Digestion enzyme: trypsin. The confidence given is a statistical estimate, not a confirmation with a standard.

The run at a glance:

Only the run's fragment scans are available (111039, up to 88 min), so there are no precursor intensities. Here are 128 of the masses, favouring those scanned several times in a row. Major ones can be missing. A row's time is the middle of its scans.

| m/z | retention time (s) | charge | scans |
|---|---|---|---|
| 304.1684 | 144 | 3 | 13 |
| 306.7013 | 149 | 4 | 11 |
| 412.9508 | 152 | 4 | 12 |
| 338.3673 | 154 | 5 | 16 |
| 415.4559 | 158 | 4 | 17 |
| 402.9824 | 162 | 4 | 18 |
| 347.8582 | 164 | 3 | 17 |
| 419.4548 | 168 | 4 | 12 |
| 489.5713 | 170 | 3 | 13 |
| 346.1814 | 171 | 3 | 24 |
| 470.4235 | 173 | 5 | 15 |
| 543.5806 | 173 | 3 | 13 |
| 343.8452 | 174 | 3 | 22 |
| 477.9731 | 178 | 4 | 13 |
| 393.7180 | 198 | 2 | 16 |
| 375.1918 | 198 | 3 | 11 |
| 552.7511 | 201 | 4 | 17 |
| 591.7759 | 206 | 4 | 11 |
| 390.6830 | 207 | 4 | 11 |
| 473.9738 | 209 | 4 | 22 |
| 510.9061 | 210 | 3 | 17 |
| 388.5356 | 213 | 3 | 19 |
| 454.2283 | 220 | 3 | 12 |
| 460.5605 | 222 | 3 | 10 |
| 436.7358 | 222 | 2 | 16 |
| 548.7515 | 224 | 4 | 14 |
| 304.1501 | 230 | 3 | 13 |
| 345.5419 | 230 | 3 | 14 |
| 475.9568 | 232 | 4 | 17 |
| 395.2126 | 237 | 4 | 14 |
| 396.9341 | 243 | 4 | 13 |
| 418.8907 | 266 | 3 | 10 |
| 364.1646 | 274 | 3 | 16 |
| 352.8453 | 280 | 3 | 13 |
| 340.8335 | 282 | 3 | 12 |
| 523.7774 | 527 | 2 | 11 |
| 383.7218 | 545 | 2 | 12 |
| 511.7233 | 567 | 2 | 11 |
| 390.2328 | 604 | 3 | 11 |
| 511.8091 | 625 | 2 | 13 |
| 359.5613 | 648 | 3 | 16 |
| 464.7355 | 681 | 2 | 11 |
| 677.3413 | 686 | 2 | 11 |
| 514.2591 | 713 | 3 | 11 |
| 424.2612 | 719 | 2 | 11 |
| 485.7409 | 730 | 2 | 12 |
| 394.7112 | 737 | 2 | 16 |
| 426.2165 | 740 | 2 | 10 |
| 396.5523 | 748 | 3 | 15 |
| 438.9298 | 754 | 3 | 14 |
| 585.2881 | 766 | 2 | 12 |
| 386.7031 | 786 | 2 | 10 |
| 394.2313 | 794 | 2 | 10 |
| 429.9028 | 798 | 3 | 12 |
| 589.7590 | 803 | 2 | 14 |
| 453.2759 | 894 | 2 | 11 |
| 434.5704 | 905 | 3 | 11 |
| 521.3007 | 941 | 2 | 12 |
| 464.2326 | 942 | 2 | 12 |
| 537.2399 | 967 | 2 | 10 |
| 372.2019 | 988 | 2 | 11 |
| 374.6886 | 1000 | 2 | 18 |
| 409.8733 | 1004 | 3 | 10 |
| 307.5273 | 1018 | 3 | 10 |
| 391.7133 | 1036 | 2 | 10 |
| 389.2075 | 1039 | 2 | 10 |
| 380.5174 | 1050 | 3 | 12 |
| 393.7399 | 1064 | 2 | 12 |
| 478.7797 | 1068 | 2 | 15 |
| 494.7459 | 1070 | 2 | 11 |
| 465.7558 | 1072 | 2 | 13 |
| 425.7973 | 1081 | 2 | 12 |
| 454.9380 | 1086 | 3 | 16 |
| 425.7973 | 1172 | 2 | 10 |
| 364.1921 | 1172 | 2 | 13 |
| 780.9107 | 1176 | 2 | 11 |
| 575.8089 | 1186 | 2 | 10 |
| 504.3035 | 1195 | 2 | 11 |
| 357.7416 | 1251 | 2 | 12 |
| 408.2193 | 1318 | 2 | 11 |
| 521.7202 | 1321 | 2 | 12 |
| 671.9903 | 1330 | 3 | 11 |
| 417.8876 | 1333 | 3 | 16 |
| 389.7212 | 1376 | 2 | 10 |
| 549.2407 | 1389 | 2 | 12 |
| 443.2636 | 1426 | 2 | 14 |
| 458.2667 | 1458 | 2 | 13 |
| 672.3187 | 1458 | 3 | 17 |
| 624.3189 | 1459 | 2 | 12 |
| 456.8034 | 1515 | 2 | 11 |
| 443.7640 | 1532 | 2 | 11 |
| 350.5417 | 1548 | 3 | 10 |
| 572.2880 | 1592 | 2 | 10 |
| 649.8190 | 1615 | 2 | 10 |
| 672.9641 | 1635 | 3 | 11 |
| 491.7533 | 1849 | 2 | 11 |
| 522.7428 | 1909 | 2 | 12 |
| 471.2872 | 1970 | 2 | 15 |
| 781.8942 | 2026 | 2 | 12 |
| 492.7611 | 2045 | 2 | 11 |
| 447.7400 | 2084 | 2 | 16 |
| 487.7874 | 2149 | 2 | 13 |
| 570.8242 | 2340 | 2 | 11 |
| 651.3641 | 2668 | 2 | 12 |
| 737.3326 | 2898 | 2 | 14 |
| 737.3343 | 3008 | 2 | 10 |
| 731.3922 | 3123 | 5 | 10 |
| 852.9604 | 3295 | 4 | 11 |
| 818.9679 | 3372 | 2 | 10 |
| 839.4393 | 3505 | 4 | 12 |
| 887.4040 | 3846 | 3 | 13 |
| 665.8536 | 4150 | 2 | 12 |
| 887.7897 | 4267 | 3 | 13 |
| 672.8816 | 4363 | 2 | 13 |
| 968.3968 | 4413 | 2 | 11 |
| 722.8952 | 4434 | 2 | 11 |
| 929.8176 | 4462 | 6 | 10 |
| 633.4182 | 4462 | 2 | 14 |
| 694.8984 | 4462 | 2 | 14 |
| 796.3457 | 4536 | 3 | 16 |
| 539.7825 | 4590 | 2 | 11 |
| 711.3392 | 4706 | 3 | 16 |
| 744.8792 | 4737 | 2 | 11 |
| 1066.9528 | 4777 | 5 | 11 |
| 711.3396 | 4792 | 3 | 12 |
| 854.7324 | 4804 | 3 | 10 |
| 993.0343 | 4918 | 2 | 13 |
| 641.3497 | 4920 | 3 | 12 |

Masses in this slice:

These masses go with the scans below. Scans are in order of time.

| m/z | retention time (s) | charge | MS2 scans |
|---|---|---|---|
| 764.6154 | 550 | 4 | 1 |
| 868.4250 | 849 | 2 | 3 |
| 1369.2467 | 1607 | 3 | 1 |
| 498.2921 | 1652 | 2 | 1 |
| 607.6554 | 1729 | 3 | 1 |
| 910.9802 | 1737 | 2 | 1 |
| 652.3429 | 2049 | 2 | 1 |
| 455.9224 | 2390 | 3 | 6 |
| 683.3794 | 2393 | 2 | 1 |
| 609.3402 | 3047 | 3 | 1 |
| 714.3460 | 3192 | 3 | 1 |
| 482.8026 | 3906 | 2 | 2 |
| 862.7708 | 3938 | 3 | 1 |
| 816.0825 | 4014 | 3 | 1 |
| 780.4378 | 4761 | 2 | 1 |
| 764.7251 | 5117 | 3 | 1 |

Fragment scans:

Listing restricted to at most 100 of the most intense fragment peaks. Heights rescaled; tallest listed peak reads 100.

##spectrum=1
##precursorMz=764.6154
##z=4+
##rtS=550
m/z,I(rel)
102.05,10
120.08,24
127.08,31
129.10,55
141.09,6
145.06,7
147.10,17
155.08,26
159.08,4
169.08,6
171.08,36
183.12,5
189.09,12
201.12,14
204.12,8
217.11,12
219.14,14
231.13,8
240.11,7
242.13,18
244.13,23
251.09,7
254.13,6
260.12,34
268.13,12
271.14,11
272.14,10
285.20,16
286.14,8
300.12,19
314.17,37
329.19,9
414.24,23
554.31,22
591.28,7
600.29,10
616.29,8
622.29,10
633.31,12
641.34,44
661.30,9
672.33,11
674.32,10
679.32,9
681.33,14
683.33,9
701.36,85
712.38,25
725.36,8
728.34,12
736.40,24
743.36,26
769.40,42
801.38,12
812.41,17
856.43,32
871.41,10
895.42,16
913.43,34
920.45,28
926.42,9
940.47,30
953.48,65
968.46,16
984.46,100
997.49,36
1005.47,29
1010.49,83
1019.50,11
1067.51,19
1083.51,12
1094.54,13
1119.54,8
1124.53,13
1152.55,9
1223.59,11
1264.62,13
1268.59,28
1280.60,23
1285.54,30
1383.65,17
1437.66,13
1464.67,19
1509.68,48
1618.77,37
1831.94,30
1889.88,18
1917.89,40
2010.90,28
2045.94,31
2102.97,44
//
ID: GHRGFSGLQGPP(ox)GPP(ox)GSP(ox)GEQGPSGASGPAGPR
Chance of being right: 70%
Competing matches: other, 30%
Assignments: {"imm(E)": 102.05, "imm(F)": 120.08, "internal GPP(ox)": 268.13, "internal P(ox)GE": 300.12, "y(3)": 329.19, "y(6)": 554.31, "y(7)": 641.34, "b(14)-18^2": 672.33, "b(14)^2": 681.33, "y(8)": 712.38, "y(9)": 769.40, "b(17)-17^2": 801.38, "b(8)": 812.41, "y(10)": 856.43, "b(9)": 940.47, "y(11)": 953.48, "b(10)": 997.49, "y(12)": 1010.49, "b(11)": 1094.54, "b(13)": 1264.62, "b(31)-18^2": 1383.65, "y(16)": 1437.66, "b(17)": 1618.77, "a(20)": 1889.88, "b(20)": 1917.89, "b(21)": 2045.94, "b(22)": 2102.97}

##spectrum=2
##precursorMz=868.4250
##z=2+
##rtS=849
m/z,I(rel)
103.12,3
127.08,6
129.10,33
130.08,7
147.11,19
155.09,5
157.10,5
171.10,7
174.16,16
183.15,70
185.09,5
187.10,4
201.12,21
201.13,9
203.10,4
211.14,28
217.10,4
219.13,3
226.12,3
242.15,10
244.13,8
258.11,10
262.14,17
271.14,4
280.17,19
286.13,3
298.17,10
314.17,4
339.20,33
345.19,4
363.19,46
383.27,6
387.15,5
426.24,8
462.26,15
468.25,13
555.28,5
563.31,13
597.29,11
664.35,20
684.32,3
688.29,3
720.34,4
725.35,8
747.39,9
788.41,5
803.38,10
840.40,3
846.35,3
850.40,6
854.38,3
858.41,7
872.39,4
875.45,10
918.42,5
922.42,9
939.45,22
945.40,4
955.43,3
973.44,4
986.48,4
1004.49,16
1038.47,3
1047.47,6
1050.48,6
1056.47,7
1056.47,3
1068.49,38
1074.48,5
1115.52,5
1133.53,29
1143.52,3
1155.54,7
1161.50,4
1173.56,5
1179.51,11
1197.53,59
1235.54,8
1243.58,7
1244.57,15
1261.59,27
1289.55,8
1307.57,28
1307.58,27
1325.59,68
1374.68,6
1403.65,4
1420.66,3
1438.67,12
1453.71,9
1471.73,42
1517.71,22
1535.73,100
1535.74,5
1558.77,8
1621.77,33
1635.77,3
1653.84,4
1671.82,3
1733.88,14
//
ID: ISPIQEEQM(ox)TTVTDK
Chance of being right: 99%
Assignments: {"y(1)": 147.11, "internal PI-28": 183.15, "b(2)": 201.12, "internal TT": 203.10, "internal PI": 211.14, "internal IQ": 242.15, "y(2)-18": 244.13, "y(2)": 262.14, "b(3)-18": 280.17, "b(3)": 298.17, "internal PIQ": 339.20, "y(3)": 363.19, "internal QEE": 387.15, "internal SPIQ": 426.24, "y(4)": 462.26, "internal PIQE": 468.25, "y(5)": 563.31, "internal PIQEE": 597.29, "y(6)": 664.35, "internal PIQEEQ": 725.35, "y(7)-64": 747.39, "y(8)-64": 875.45, "y(8)-17": 922.42, "y(8)": 939.45, "y(9)-64": 1004.49, "y(9)-18": 1050.48, "y(9)": 1068.49, "y(10)-64": 1133.53, "b(10)-18": 1155.54, "b(10)": 1173.56, "y(10)-18": 1179.51, "y(10)": 1197.53, "y(11)-64": 1261.59, "y(11)-18": 1307.58, "y(11)": 1325.59, "y(12)-64": 1374.68, "y(12)-18": 1420.66, "y(12)": 1438.67, "y(13)-64": 1471.73, "y(13)-18": 1517.71, "y(13)": 1535.73, "y(14)-64": 1558.77}

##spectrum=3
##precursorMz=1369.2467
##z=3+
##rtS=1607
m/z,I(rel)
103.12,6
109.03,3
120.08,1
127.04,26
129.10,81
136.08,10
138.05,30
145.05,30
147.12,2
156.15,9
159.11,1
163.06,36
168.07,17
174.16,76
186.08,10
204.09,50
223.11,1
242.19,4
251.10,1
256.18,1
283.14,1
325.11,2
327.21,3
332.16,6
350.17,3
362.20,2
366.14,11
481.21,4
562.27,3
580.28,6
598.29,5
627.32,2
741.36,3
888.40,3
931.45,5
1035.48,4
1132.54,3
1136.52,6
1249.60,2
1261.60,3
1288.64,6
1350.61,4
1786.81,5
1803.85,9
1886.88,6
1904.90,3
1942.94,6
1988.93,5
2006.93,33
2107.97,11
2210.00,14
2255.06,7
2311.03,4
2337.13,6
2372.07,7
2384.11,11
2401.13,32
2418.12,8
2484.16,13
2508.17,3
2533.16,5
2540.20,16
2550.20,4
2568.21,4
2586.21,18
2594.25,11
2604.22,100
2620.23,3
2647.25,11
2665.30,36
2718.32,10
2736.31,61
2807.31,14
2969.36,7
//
ID: VSYFTPGSAQN(HexNAc2Hex8)LTFM(ox)NHQGGTK at M+2
Chance of being right: 90%
Assignments: {"imm(F)": 120.08, "y(1)-18": 129.10, "imm(Y)": 136.08, "oxonium HexNAc fragment": 138.05, "a(2)": 159.11, "oxonium HexNAc-2H2O": 168.07, "oxonium HexNAc-H2O": 186.08, "oxonium HexNAc": 204.09, "b(3)-18": 332.16, "b(3)": 350.17, "y(4)": 362.20, "oxonium HexHexNAc": 366.14, "b(5)-18": 580.28, "b(5)": 598.29, "y(6)": 627.32, "y(7)": 741.36, "y(8)": 888.40, "y(9)": 1035.48, "y(10)": 1136.52, "y(11)": 1249.60, "y(17)-17": 1786.81, "y(17)": 1803.85, "y(18)-18": 1886.88, "y(18)": 1904.90, "Y0": 2401.13, "Y1": 2604.22, "Y2": 2807.31, "Y3": 2969.36}

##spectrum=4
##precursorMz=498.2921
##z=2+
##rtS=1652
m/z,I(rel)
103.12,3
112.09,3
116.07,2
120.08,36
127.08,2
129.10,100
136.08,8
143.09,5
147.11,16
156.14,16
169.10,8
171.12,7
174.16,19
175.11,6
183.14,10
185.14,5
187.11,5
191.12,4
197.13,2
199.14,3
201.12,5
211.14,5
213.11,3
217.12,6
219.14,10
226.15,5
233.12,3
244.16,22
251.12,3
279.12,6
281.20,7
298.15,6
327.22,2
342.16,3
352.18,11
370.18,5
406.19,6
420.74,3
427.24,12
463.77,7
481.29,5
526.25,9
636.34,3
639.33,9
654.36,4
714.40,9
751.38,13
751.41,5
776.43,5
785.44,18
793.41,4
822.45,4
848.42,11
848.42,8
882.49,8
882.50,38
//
ID: LPAEVEIPK
Chance of being right: 90%
Assignments: {"y(1)-18": 129.10, "b(2)": 211.14, "b(6)": 639.33, "y(6)": 714.40, "y(7)": 785.44, "y(8)": 882.49}

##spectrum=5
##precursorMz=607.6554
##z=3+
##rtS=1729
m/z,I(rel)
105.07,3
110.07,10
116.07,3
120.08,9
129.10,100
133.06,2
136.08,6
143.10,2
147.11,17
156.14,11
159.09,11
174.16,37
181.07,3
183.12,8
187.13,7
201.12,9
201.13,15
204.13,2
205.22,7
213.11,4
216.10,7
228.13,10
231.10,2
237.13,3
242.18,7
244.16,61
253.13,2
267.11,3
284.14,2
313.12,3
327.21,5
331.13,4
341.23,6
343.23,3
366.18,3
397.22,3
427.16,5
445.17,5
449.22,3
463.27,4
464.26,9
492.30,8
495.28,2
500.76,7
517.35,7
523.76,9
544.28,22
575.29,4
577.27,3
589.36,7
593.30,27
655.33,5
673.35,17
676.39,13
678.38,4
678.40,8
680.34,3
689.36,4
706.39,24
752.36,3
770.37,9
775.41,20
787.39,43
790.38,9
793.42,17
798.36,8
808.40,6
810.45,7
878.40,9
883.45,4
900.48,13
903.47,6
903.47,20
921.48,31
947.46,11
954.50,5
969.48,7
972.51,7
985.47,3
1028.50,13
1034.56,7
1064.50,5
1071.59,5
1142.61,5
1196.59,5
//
ID: LNVHELSQLNESNVPK
Chance of being right: 99%
Assignments: {"imm(H)": 110.07, "y(1)-18": 129.10, "b(2)": 228.13, "internal NES": 331.13, "y(3)": 343.23, "internal VHE": 366.18, "internal NESN": 445.17, "b(4)": 464.26, "b(5)-18": 575.29, "b(5)": 593.30, "y(6)": 673.35, "a(6)": 678.40, "b(6)-17": 689.36, "b(6)": 706.39, "y(7)-17": 770.37, "b(7)-18": 775.41, "y(7)": 787.39, "b(7)": 793.42, "y(8)-17": 883.45, "y(8)": 900.48, "b(8)-18": 903.47, "b(8)": 921.48, "b(9)": 1034.56}

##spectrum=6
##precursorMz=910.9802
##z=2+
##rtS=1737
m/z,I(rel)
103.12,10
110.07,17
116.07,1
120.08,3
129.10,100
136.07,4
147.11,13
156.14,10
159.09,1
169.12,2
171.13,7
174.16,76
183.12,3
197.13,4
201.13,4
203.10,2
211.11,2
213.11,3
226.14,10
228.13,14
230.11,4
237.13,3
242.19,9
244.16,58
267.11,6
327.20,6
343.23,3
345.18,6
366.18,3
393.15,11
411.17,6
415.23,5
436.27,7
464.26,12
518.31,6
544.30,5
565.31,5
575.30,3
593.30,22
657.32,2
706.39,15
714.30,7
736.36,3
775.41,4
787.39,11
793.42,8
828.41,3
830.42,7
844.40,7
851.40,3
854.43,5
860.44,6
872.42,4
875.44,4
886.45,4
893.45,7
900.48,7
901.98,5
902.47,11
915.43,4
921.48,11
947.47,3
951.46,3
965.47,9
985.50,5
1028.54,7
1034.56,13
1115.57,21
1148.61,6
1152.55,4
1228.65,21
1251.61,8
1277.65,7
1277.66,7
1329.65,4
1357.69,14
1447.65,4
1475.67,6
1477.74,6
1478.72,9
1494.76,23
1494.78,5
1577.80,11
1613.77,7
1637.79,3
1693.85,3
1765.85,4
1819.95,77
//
Same neutral mass as scan 5, at another charge and at about the same time. The peaks in common include scan 5's b(5), b(6), b(7), b(8), b(9), y(3), y(7) and y(8).
ID: LNVHELSQLNESNVPK
Chance of being right: 99%
Assignments: {"imm(H)": 110.07, "y(1)-18": 129.10, "internal VP": 197.13, "b(2)-17": 211.11, "b(2)": 228.13, "internal VH": 237.13, "y(2)": 244.16, "internal HE": 267.11, "b(3)": 327.20, "y(3)": 343.23, "internal VHE": 366.18, "a(4)": 436.27, "b(4)": 464.26, "y(5)": 544.30, "a(5)": 565.31, "b(5)-18": 575.30, "b(5)": 593.30, "b(6)": 706.39, "b(7)-18": 775.41, "y(7)": 787.39, "b(7)": 793.42, "y(15)^2": 854.43, "y(8)": 900.48, "precursor-18^2": 901.98, "precursor-17^2": 902.47, "b(8)": 921.48, "y(9)": 1028.54, "b(9)": 1034.56, "y(10)": 1115.57, "b(10)": 1148.61, "y(11)": 1228.65, "b(11)": 1277.65, "y(12)": 1357.69, "y(13)-17": 1477.74, "b(13)": 1478.72, "y(13)": 1494.76, "b(14)": 1577.80}

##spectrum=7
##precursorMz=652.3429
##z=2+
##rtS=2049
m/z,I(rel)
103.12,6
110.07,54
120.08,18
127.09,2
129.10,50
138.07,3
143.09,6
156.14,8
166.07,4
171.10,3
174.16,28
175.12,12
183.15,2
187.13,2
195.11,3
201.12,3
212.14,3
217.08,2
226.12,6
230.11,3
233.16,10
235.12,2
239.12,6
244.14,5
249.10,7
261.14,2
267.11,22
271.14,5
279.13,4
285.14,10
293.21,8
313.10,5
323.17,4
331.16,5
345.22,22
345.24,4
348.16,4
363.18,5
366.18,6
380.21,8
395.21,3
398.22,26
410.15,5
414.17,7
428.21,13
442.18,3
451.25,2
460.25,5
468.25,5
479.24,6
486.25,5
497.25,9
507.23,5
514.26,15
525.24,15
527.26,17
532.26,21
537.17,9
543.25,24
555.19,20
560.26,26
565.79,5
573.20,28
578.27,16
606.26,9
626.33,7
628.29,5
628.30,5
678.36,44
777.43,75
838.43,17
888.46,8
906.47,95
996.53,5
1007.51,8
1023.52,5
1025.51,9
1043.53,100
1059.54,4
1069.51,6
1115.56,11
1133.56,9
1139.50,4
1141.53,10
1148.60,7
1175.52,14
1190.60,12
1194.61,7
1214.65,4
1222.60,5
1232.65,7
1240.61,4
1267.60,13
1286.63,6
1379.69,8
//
ID: LFHEVFADAVR
Chance of being right: 99%
Assignments: {"imm(H)": 110.07, "imm(F)": 120.08, "y(1)": 175.12, "a(2)": 233.16, "internal HE-28": 239.12, "internal HE-18": 249.10, "internal HE": 267.11, "internal FH": 285.14, "y(3)": 345.22, "internal HEV": 366.18, "b(3)-18": 380.21, "b(3)": 398.22, "internal FHE": 414.17, "b(4)": 527.26, "b(5)": 626.33, "y(6)": 678.36, "y(7)": 777.43, "y(8)-18": 888.46, "y(8)": 906.47, "y(9)": 1043.53, "y(10)": 1190.60}

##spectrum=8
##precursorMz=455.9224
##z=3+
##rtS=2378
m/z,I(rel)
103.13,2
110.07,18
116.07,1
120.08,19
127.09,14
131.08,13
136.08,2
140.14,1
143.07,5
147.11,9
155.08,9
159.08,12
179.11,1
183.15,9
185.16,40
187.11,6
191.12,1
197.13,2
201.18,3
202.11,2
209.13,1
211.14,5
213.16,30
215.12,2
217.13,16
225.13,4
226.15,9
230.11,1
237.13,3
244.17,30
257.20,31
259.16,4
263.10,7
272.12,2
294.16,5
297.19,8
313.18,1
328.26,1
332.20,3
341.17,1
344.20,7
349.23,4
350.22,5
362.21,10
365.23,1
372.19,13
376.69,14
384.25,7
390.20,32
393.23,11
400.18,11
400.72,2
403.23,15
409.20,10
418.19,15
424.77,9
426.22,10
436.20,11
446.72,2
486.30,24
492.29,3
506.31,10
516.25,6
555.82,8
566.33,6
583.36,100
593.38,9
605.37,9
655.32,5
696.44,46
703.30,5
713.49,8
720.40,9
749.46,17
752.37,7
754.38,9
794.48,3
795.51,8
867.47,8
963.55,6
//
ID: TGPFDVGVHVLPK
Chance of being right: 99%
Assignments: {"imm(H)": 110.07, "imm(F)": 120.08, "a(2)": 131.08, "y(1)": 147.11, "b(2)": 159.08, "y(2)": 244.17, "y(5)^2": 297.19, "y(11)^3": 403.23, "y(8)^2": 424.77, "b(9)-18^2": 446.72, "y(10)^2": 555.82, "y(5)": 593.38, "y(7)": 749.46, "y(9)": 963.55}

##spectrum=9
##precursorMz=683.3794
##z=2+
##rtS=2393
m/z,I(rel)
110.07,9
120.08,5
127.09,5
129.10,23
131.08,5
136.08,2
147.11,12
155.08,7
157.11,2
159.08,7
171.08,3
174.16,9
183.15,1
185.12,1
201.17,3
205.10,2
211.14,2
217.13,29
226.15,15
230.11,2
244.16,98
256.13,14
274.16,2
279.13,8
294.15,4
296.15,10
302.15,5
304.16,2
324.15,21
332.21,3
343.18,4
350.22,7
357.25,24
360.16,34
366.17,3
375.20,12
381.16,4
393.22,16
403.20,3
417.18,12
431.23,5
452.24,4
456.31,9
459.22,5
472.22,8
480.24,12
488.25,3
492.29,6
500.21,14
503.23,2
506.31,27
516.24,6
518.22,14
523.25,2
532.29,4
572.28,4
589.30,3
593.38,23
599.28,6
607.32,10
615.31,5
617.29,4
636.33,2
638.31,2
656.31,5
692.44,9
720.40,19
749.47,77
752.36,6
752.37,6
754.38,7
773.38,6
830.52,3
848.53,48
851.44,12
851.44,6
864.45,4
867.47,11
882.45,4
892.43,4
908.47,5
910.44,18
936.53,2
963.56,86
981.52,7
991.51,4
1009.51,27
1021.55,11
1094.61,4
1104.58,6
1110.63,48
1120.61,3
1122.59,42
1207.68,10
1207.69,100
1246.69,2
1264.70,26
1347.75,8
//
The same neutral mass as scan 8, at another charge and at about the same time. Shared peaks include scan 8's y(1), y(2), y(5), y(7) and y(9).
ID: TGPFDVGVHVLPK
Chance of being right: 99%
Assignments: {"imm(H)": 110.07, "imm(F)": 120.08, "y(1)-18": 129.10, "a(2)": 131.08, "y(1)": 147.11, "internal LP-28": 183.15, "internal LP": 211.14, "y(2)-18": 226.15, "y(2)": 244.16, "b(3)": 256.13, "internal GVH": 294.15, "internal GPF": 302.15, "internal HVL": 350.22, "y(3)": 357.25, "internal PFD": 360.16, "a(4)": 375.20, "internal VGVH": 393.22, "b(4)": 403.20, "internal GPFD": 417.18, "internal PFDV": 459.22, "b(5)-18": 500.21, "internal PFDVG": 516.24, "b(5)": 518.22, "y(5)": 593.38, "b(6)-18": 599.28, "b(6)": 617.29, "b(7)-18": 656.31, "y(6)": 692.44, "y(7)": 749.47, "b(8)": 773.38, "y(8)": 848.53, "a(9)": 882.45, "b(9)-18": 892.43, "b(9)": 910.44, "y(9)": 963.56, "a(10)": 981.52, "b(10)-18": 991.51, "b(10)": 1009.51, "b(11)-18": 1104.58, "y(10)": 1110.63, "b(11)": 1122.59, "y(11)": 1207.68, "y(12)-18": 1246.69, "y(12)": 1264.70}

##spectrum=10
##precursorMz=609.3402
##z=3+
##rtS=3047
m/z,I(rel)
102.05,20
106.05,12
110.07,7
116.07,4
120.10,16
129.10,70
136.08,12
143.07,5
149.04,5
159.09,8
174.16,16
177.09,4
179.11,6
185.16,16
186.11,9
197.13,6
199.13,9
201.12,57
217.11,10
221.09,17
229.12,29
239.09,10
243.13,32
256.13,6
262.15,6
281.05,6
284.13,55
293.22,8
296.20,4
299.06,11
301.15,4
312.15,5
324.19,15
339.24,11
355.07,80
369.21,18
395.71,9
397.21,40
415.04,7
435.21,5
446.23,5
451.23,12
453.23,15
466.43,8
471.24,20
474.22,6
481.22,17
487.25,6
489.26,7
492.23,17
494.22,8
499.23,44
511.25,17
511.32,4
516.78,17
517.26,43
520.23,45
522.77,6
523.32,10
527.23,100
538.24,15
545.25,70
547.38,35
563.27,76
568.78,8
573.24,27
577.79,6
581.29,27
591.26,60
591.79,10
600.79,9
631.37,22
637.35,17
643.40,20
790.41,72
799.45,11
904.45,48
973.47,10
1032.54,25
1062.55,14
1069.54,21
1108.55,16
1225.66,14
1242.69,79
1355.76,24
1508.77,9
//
ID: EVIELPLKNPEIFER
Chance of being right: 99%
Assignments: {"a(1)": 102.05, "a(2)": 201.12, "b(2)": 229.12, "b(3)-18": 324.19, "internal PLK": 339.24, "y(6)^2": 395.71, "y(3)": 451.23, "b(4)-18": 453.23, "b(4)": 471.24, "y(8)^2": 516.78, "y(6)": 790.41, "y(13)^2": 799.45, "y(7)": 904.45, "y(8)": 1032.54, "y(10)-17": 1225.66, "y(10)": 1242.69, "y(11)": 1355.76}

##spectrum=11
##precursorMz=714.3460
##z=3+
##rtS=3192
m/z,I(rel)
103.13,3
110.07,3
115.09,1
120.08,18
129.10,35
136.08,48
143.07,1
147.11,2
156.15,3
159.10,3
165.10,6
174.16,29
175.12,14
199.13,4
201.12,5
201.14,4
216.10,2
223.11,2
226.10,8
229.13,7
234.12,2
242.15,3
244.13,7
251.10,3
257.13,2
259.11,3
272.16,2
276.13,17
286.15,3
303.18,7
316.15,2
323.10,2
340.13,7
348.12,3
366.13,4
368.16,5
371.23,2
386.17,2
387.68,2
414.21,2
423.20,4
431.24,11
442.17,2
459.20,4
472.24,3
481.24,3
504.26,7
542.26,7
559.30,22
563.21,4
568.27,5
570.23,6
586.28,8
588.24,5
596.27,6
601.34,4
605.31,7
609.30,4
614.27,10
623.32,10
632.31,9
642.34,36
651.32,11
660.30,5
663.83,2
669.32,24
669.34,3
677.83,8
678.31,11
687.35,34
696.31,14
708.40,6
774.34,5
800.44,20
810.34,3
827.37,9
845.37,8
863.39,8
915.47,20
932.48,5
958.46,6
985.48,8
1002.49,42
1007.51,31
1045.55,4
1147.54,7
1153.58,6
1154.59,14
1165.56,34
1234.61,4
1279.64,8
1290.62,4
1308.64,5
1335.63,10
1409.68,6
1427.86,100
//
ID: ENNFTVSAIYSDLQQQQR
Chance of being right: 99%
Assignments: {"imm(F)": 120.08, "imm(Y)": 136.08, "y(1)": 175.12, "a(2)": 216.10, "y(2)-17": 286.15, "y(2)": 303.18, "internal SDL": 316.15, "b(3)-18": 340.13, "internal YSD-18": 348.12, "internal YSD": 366.13, "y(3)-17": 414.21, "y(3)": 431.24, "y(4)-17": 542.26, "y(4)": 559.30, "b(5)-18": 588.24, "y(5)": 687.35, "b(7)-18": 774.34, "y(6)": 800.44, "b(8)-18": 845.37, "b(8)": 863.39, "y(7)": 915.47, "b(9)-18": 958.46, "y(8)-17": 985.48, "y(8)": 1002.49, "y(9)-18": 1147.54, "y(9)": 1165.56}

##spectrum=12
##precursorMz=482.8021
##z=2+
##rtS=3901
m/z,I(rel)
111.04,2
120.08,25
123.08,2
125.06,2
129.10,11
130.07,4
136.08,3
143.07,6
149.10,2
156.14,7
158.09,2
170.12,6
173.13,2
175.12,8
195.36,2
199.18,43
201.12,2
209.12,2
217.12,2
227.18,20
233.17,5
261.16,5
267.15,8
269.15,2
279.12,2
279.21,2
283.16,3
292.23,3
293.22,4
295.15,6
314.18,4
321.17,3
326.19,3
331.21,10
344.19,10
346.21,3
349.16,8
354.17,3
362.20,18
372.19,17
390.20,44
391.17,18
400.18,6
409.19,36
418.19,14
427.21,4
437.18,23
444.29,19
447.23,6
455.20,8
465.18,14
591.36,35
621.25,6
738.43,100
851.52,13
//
ID: LLFFIGVR
Chance of being right: 99%
Assignments: {"imm(F)": 120.08, "y(1)-17": 158.09, "y(1)": 175.12, "a(2)": 199.18, "b(2)": 227.18, "internal LF-28": 233.17, "internal LF": 261.16, "internal FF-28": 267.15, "internal FF": 295.15, "y(3)-17": 314.18, "y(3)": 331.21, "y(4)": 444.29, "y(5)": 591.36, "y(6)": 738.43, "y(7)": 851.52}

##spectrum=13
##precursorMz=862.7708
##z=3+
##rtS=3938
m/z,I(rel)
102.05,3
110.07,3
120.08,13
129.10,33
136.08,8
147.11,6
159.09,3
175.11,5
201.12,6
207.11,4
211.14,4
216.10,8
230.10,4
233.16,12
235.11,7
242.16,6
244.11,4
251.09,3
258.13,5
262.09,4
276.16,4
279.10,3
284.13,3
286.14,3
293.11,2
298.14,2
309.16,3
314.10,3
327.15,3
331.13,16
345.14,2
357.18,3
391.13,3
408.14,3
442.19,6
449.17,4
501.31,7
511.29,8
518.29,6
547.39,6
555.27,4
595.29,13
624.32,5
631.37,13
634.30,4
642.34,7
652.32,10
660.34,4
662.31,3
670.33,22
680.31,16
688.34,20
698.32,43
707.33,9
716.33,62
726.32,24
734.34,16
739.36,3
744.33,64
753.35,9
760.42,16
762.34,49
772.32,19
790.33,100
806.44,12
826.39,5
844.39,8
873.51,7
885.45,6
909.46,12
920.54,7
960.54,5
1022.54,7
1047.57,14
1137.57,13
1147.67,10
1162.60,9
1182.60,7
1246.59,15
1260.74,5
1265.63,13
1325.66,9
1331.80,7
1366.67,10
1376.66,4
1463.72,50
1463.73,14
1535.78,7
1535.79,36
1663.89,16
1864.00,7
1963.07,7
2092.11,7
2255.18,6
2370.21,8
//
ID: TNDYEVSIKPLYDSSLEILTER at M+1
Chance of being right: 99%
Assignments: {"imm(E)": 102.05, "imm(Y)": 136.08, "b(2)": 216.10, "b(3)-17": 314.10, "b(3)": 331.13, "y(4)": 518.29, "y(5)": 631.37, "y(6)": 760.42, "y(7)": 873.51, "y(8)": 960.54, "y(9)": 1047.57, "y(10)": 1162.60, "y(11)": 1325.66, "y(13)": 1535.79, "y(14)": 1663.89, "y(16)": 1864.00, "y(17)": 1963.07, "y(18)": 2092.11, "y(19)": 2255.18, "y(20)": 2370.21}

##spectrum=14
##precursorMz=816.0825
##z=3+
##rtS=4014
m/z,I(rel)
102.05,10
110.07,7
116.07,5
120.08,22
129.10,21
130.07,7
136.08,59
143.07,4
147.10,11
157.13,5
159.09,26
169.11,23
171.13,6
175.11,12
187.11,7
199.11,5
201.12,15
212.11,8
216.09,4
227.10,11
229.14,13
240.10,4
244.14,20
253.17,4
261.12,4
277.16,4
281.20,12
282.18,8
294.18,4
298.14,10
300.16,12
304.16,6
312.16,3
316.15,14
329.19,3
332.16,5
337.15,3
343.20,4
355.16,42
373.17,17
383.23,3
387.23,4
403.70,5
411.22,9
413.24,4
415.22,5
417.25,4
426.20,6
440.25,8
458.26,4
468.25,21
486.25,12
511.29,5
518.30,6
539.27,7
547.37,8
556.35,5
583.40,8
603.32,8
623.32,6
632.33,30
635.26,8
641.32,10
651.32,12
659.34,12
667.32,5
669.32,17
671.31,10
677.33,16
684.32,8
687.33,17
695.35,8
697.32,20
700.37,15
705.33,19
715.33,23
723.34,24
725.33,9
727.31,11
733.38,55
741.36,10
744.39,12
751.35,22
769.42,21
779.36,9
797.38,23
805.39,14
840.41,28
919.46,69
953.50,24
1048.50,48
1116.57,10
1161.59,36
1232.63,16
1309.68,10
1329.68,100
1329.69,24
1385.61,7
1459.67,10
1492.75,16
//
ID: ISDVAPEQIYPALEWTNTLER at M+1
Chance of being right: 98%
Assignments: {"imm(E)": 102.05, "imm(Y)": 136.08, "imm(W)": 159.09, "internal PE-28": 199.11, "internal PE": 227.10, "internal YP": 261.12, "internal IY": 277.16, "internal PAL": 282.18, "b(3)-18": 298.14, "y(2)": 304.16, "b(3)": 316.15, "internal YPA": 332.16, "internal SDVA": 373.17, "internal PALE": 411.22, "b(4)": 415.22, "y(3)": 417.25, "internal APEQ": 426.20, "a(5)": 458.26, "b(5)-18": 468.25, "b(5)": 486.25, "y(4)": 518.30, "y(5)": 632.33, "y(6)": 733.38, "b(8)": 840.41, "y(7)": 919.46, "b(9)": 953.50, "y(8)": 1048.50, "b(10)": 1116.57, "y(9)": 1161.59, "y(10)": 1232.63, "y(11)": 1329.68, "y(12)": 1492.75}

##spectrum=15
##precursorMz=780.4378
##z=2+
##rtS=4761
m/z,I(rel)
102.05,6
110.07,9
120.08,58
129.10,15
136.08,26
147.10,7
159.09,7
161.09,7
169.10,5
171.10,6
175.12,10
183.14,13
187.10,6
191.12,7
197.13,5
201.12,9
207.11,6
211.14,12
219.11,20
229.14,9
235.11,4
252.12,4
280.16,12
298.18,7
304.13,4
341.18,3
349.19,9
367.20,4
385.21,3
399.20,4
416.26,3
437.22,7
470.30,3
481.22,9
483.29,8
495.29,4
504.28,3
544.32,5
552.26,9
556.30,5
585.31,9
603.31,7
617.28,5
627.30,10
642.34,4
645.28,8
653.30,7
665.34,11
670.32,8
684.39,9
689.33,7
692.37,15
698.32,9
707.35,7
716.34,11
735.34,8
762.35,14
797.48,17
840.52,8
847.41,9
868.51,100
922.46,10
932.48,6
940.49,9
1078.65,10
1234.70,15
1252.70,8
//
ID: KIDIDVLAPLSSFAA
Chance of being right: 99%
Assignments: {"imm(F)": 120.08, "y(2)": 161.09, "internal PLS-18": 280.16, "internal PLS": 298.18, "internal PLSS": 385.21, "b(4)": 470.30, "b(9)^2": 483.29, "b(6)": 684.39, "y(7)": 692.37, "b(7)": 797.48, "a(8)": 840.52, "b(8)": 868.51, "b(10)": 1078.65, "b(12)-18": 1234.70, "b(12)": 1252.70}

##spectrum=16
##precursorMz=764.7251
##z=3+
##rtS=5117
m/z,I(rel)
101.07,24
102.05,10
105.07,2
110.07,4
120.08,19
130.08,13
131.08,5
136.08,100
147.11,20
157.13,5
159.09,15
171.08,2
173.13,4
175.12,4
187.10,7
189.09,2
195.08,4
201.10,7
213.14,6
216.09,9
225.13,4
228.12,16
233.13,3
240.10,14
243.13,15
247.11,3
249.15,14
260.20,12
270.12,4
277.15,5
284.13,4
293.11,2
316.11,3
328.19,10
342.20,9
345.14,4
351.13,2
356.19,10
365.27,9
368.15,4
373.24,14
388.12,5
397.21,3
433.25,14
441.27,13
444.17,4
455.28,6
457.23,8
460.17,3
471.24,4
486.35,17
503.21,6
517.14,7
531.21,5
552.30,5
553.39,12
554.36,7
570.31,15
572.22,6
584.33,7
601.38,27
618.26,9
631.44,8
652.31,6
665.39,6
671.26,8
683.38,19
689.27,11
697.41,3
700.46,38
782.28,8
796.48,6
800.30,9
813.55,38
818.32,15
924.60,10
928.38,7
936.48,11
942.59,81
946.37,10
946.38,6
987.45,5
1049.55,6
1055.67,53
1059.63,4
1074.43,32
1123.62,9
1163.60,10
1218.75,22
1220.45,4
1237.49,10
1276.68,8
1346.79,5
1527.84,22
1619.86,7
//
ID: GTSQEDAEQQYIELVDLLIK
Chance of being right: 99%
Assignments: {"imm(Q)": 101.07, "a(2)": 131.08, "imm(Y)": 136.08, "internal TS-18": 171.08, "internal TS": 189.09, "internal IE": 243.13, "y(2)": 260.20, "internal YI": 277.15, "internal EDA": 316.11, "internal LVD": 328.19, "internal ELV": 342.20, "internal SQE": 345.14, "internal LVDL": 441.27, "internal QEDA": 444.17, "internal IELV": 455.28, "internal SQED": 460.17, "b(5)": 503.21, "y(11)-17^2": 665.39, "b(7)-18": 671.26, "b(7)": 689.27, "y(6)": 700.46, "b(8)-18": 800.30, "y(7)": 813.55, "b(8)": 818.32, "b(9)-18": 928.38, "y(8)": 942.59, "b(9)": 946.37, "y(9)": 1055.67, "b(10)": 1074.43, "y(10)": 1218.75, "b(11)-17": 1220.45, "b(11)": 1237.49, "y(11)": 1346.79}

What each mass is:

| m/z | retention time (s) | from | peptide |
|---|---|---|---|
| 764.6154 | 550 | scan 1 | GHRGFSGLQGPP(ox)GPP(ox)GSP(ox)GEQGPSGASGPAGPR (uncertain) |
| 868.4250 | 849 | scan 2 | ISPIQEEQM(ox)TTVTDK |
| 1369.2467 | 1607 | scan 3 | VSYFTPGSAQN(HexNAc2Hex8)LTFM(ox)NHQGGTK at M+2 |
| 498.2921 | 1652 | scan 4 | LPAEVEIPK |
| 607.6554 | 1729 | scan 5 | LNVHELSQLNESNVPK |
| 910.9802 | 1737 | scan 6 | LNVHELSQLNESNVPK |
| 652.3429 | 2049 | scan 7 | LFHEVFADAVR |
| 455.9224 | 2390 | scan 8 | TGPFDVGVHVLPK |
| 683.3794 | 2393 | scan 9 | TGPFDVGVHVLPK |
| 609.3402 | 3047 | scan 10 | EVIELPLKNPEIFER |
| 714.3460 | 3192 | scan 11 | ENNFTVSAIYSDLQQQQR |
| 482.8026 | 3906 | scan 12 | LLFFIGVR |
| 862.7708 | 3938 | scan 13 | TNDYEVSIKPLYDSSLEILTER at M+1 |
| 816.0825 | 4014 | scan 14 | ISDVAPEQIYPALEWTNTLER at M+1 |
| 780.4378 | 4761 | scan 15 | KIDIDVLAPLSSFAA |
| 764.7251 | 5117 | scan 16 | GTSQEDAEQQYIELVDLLIK |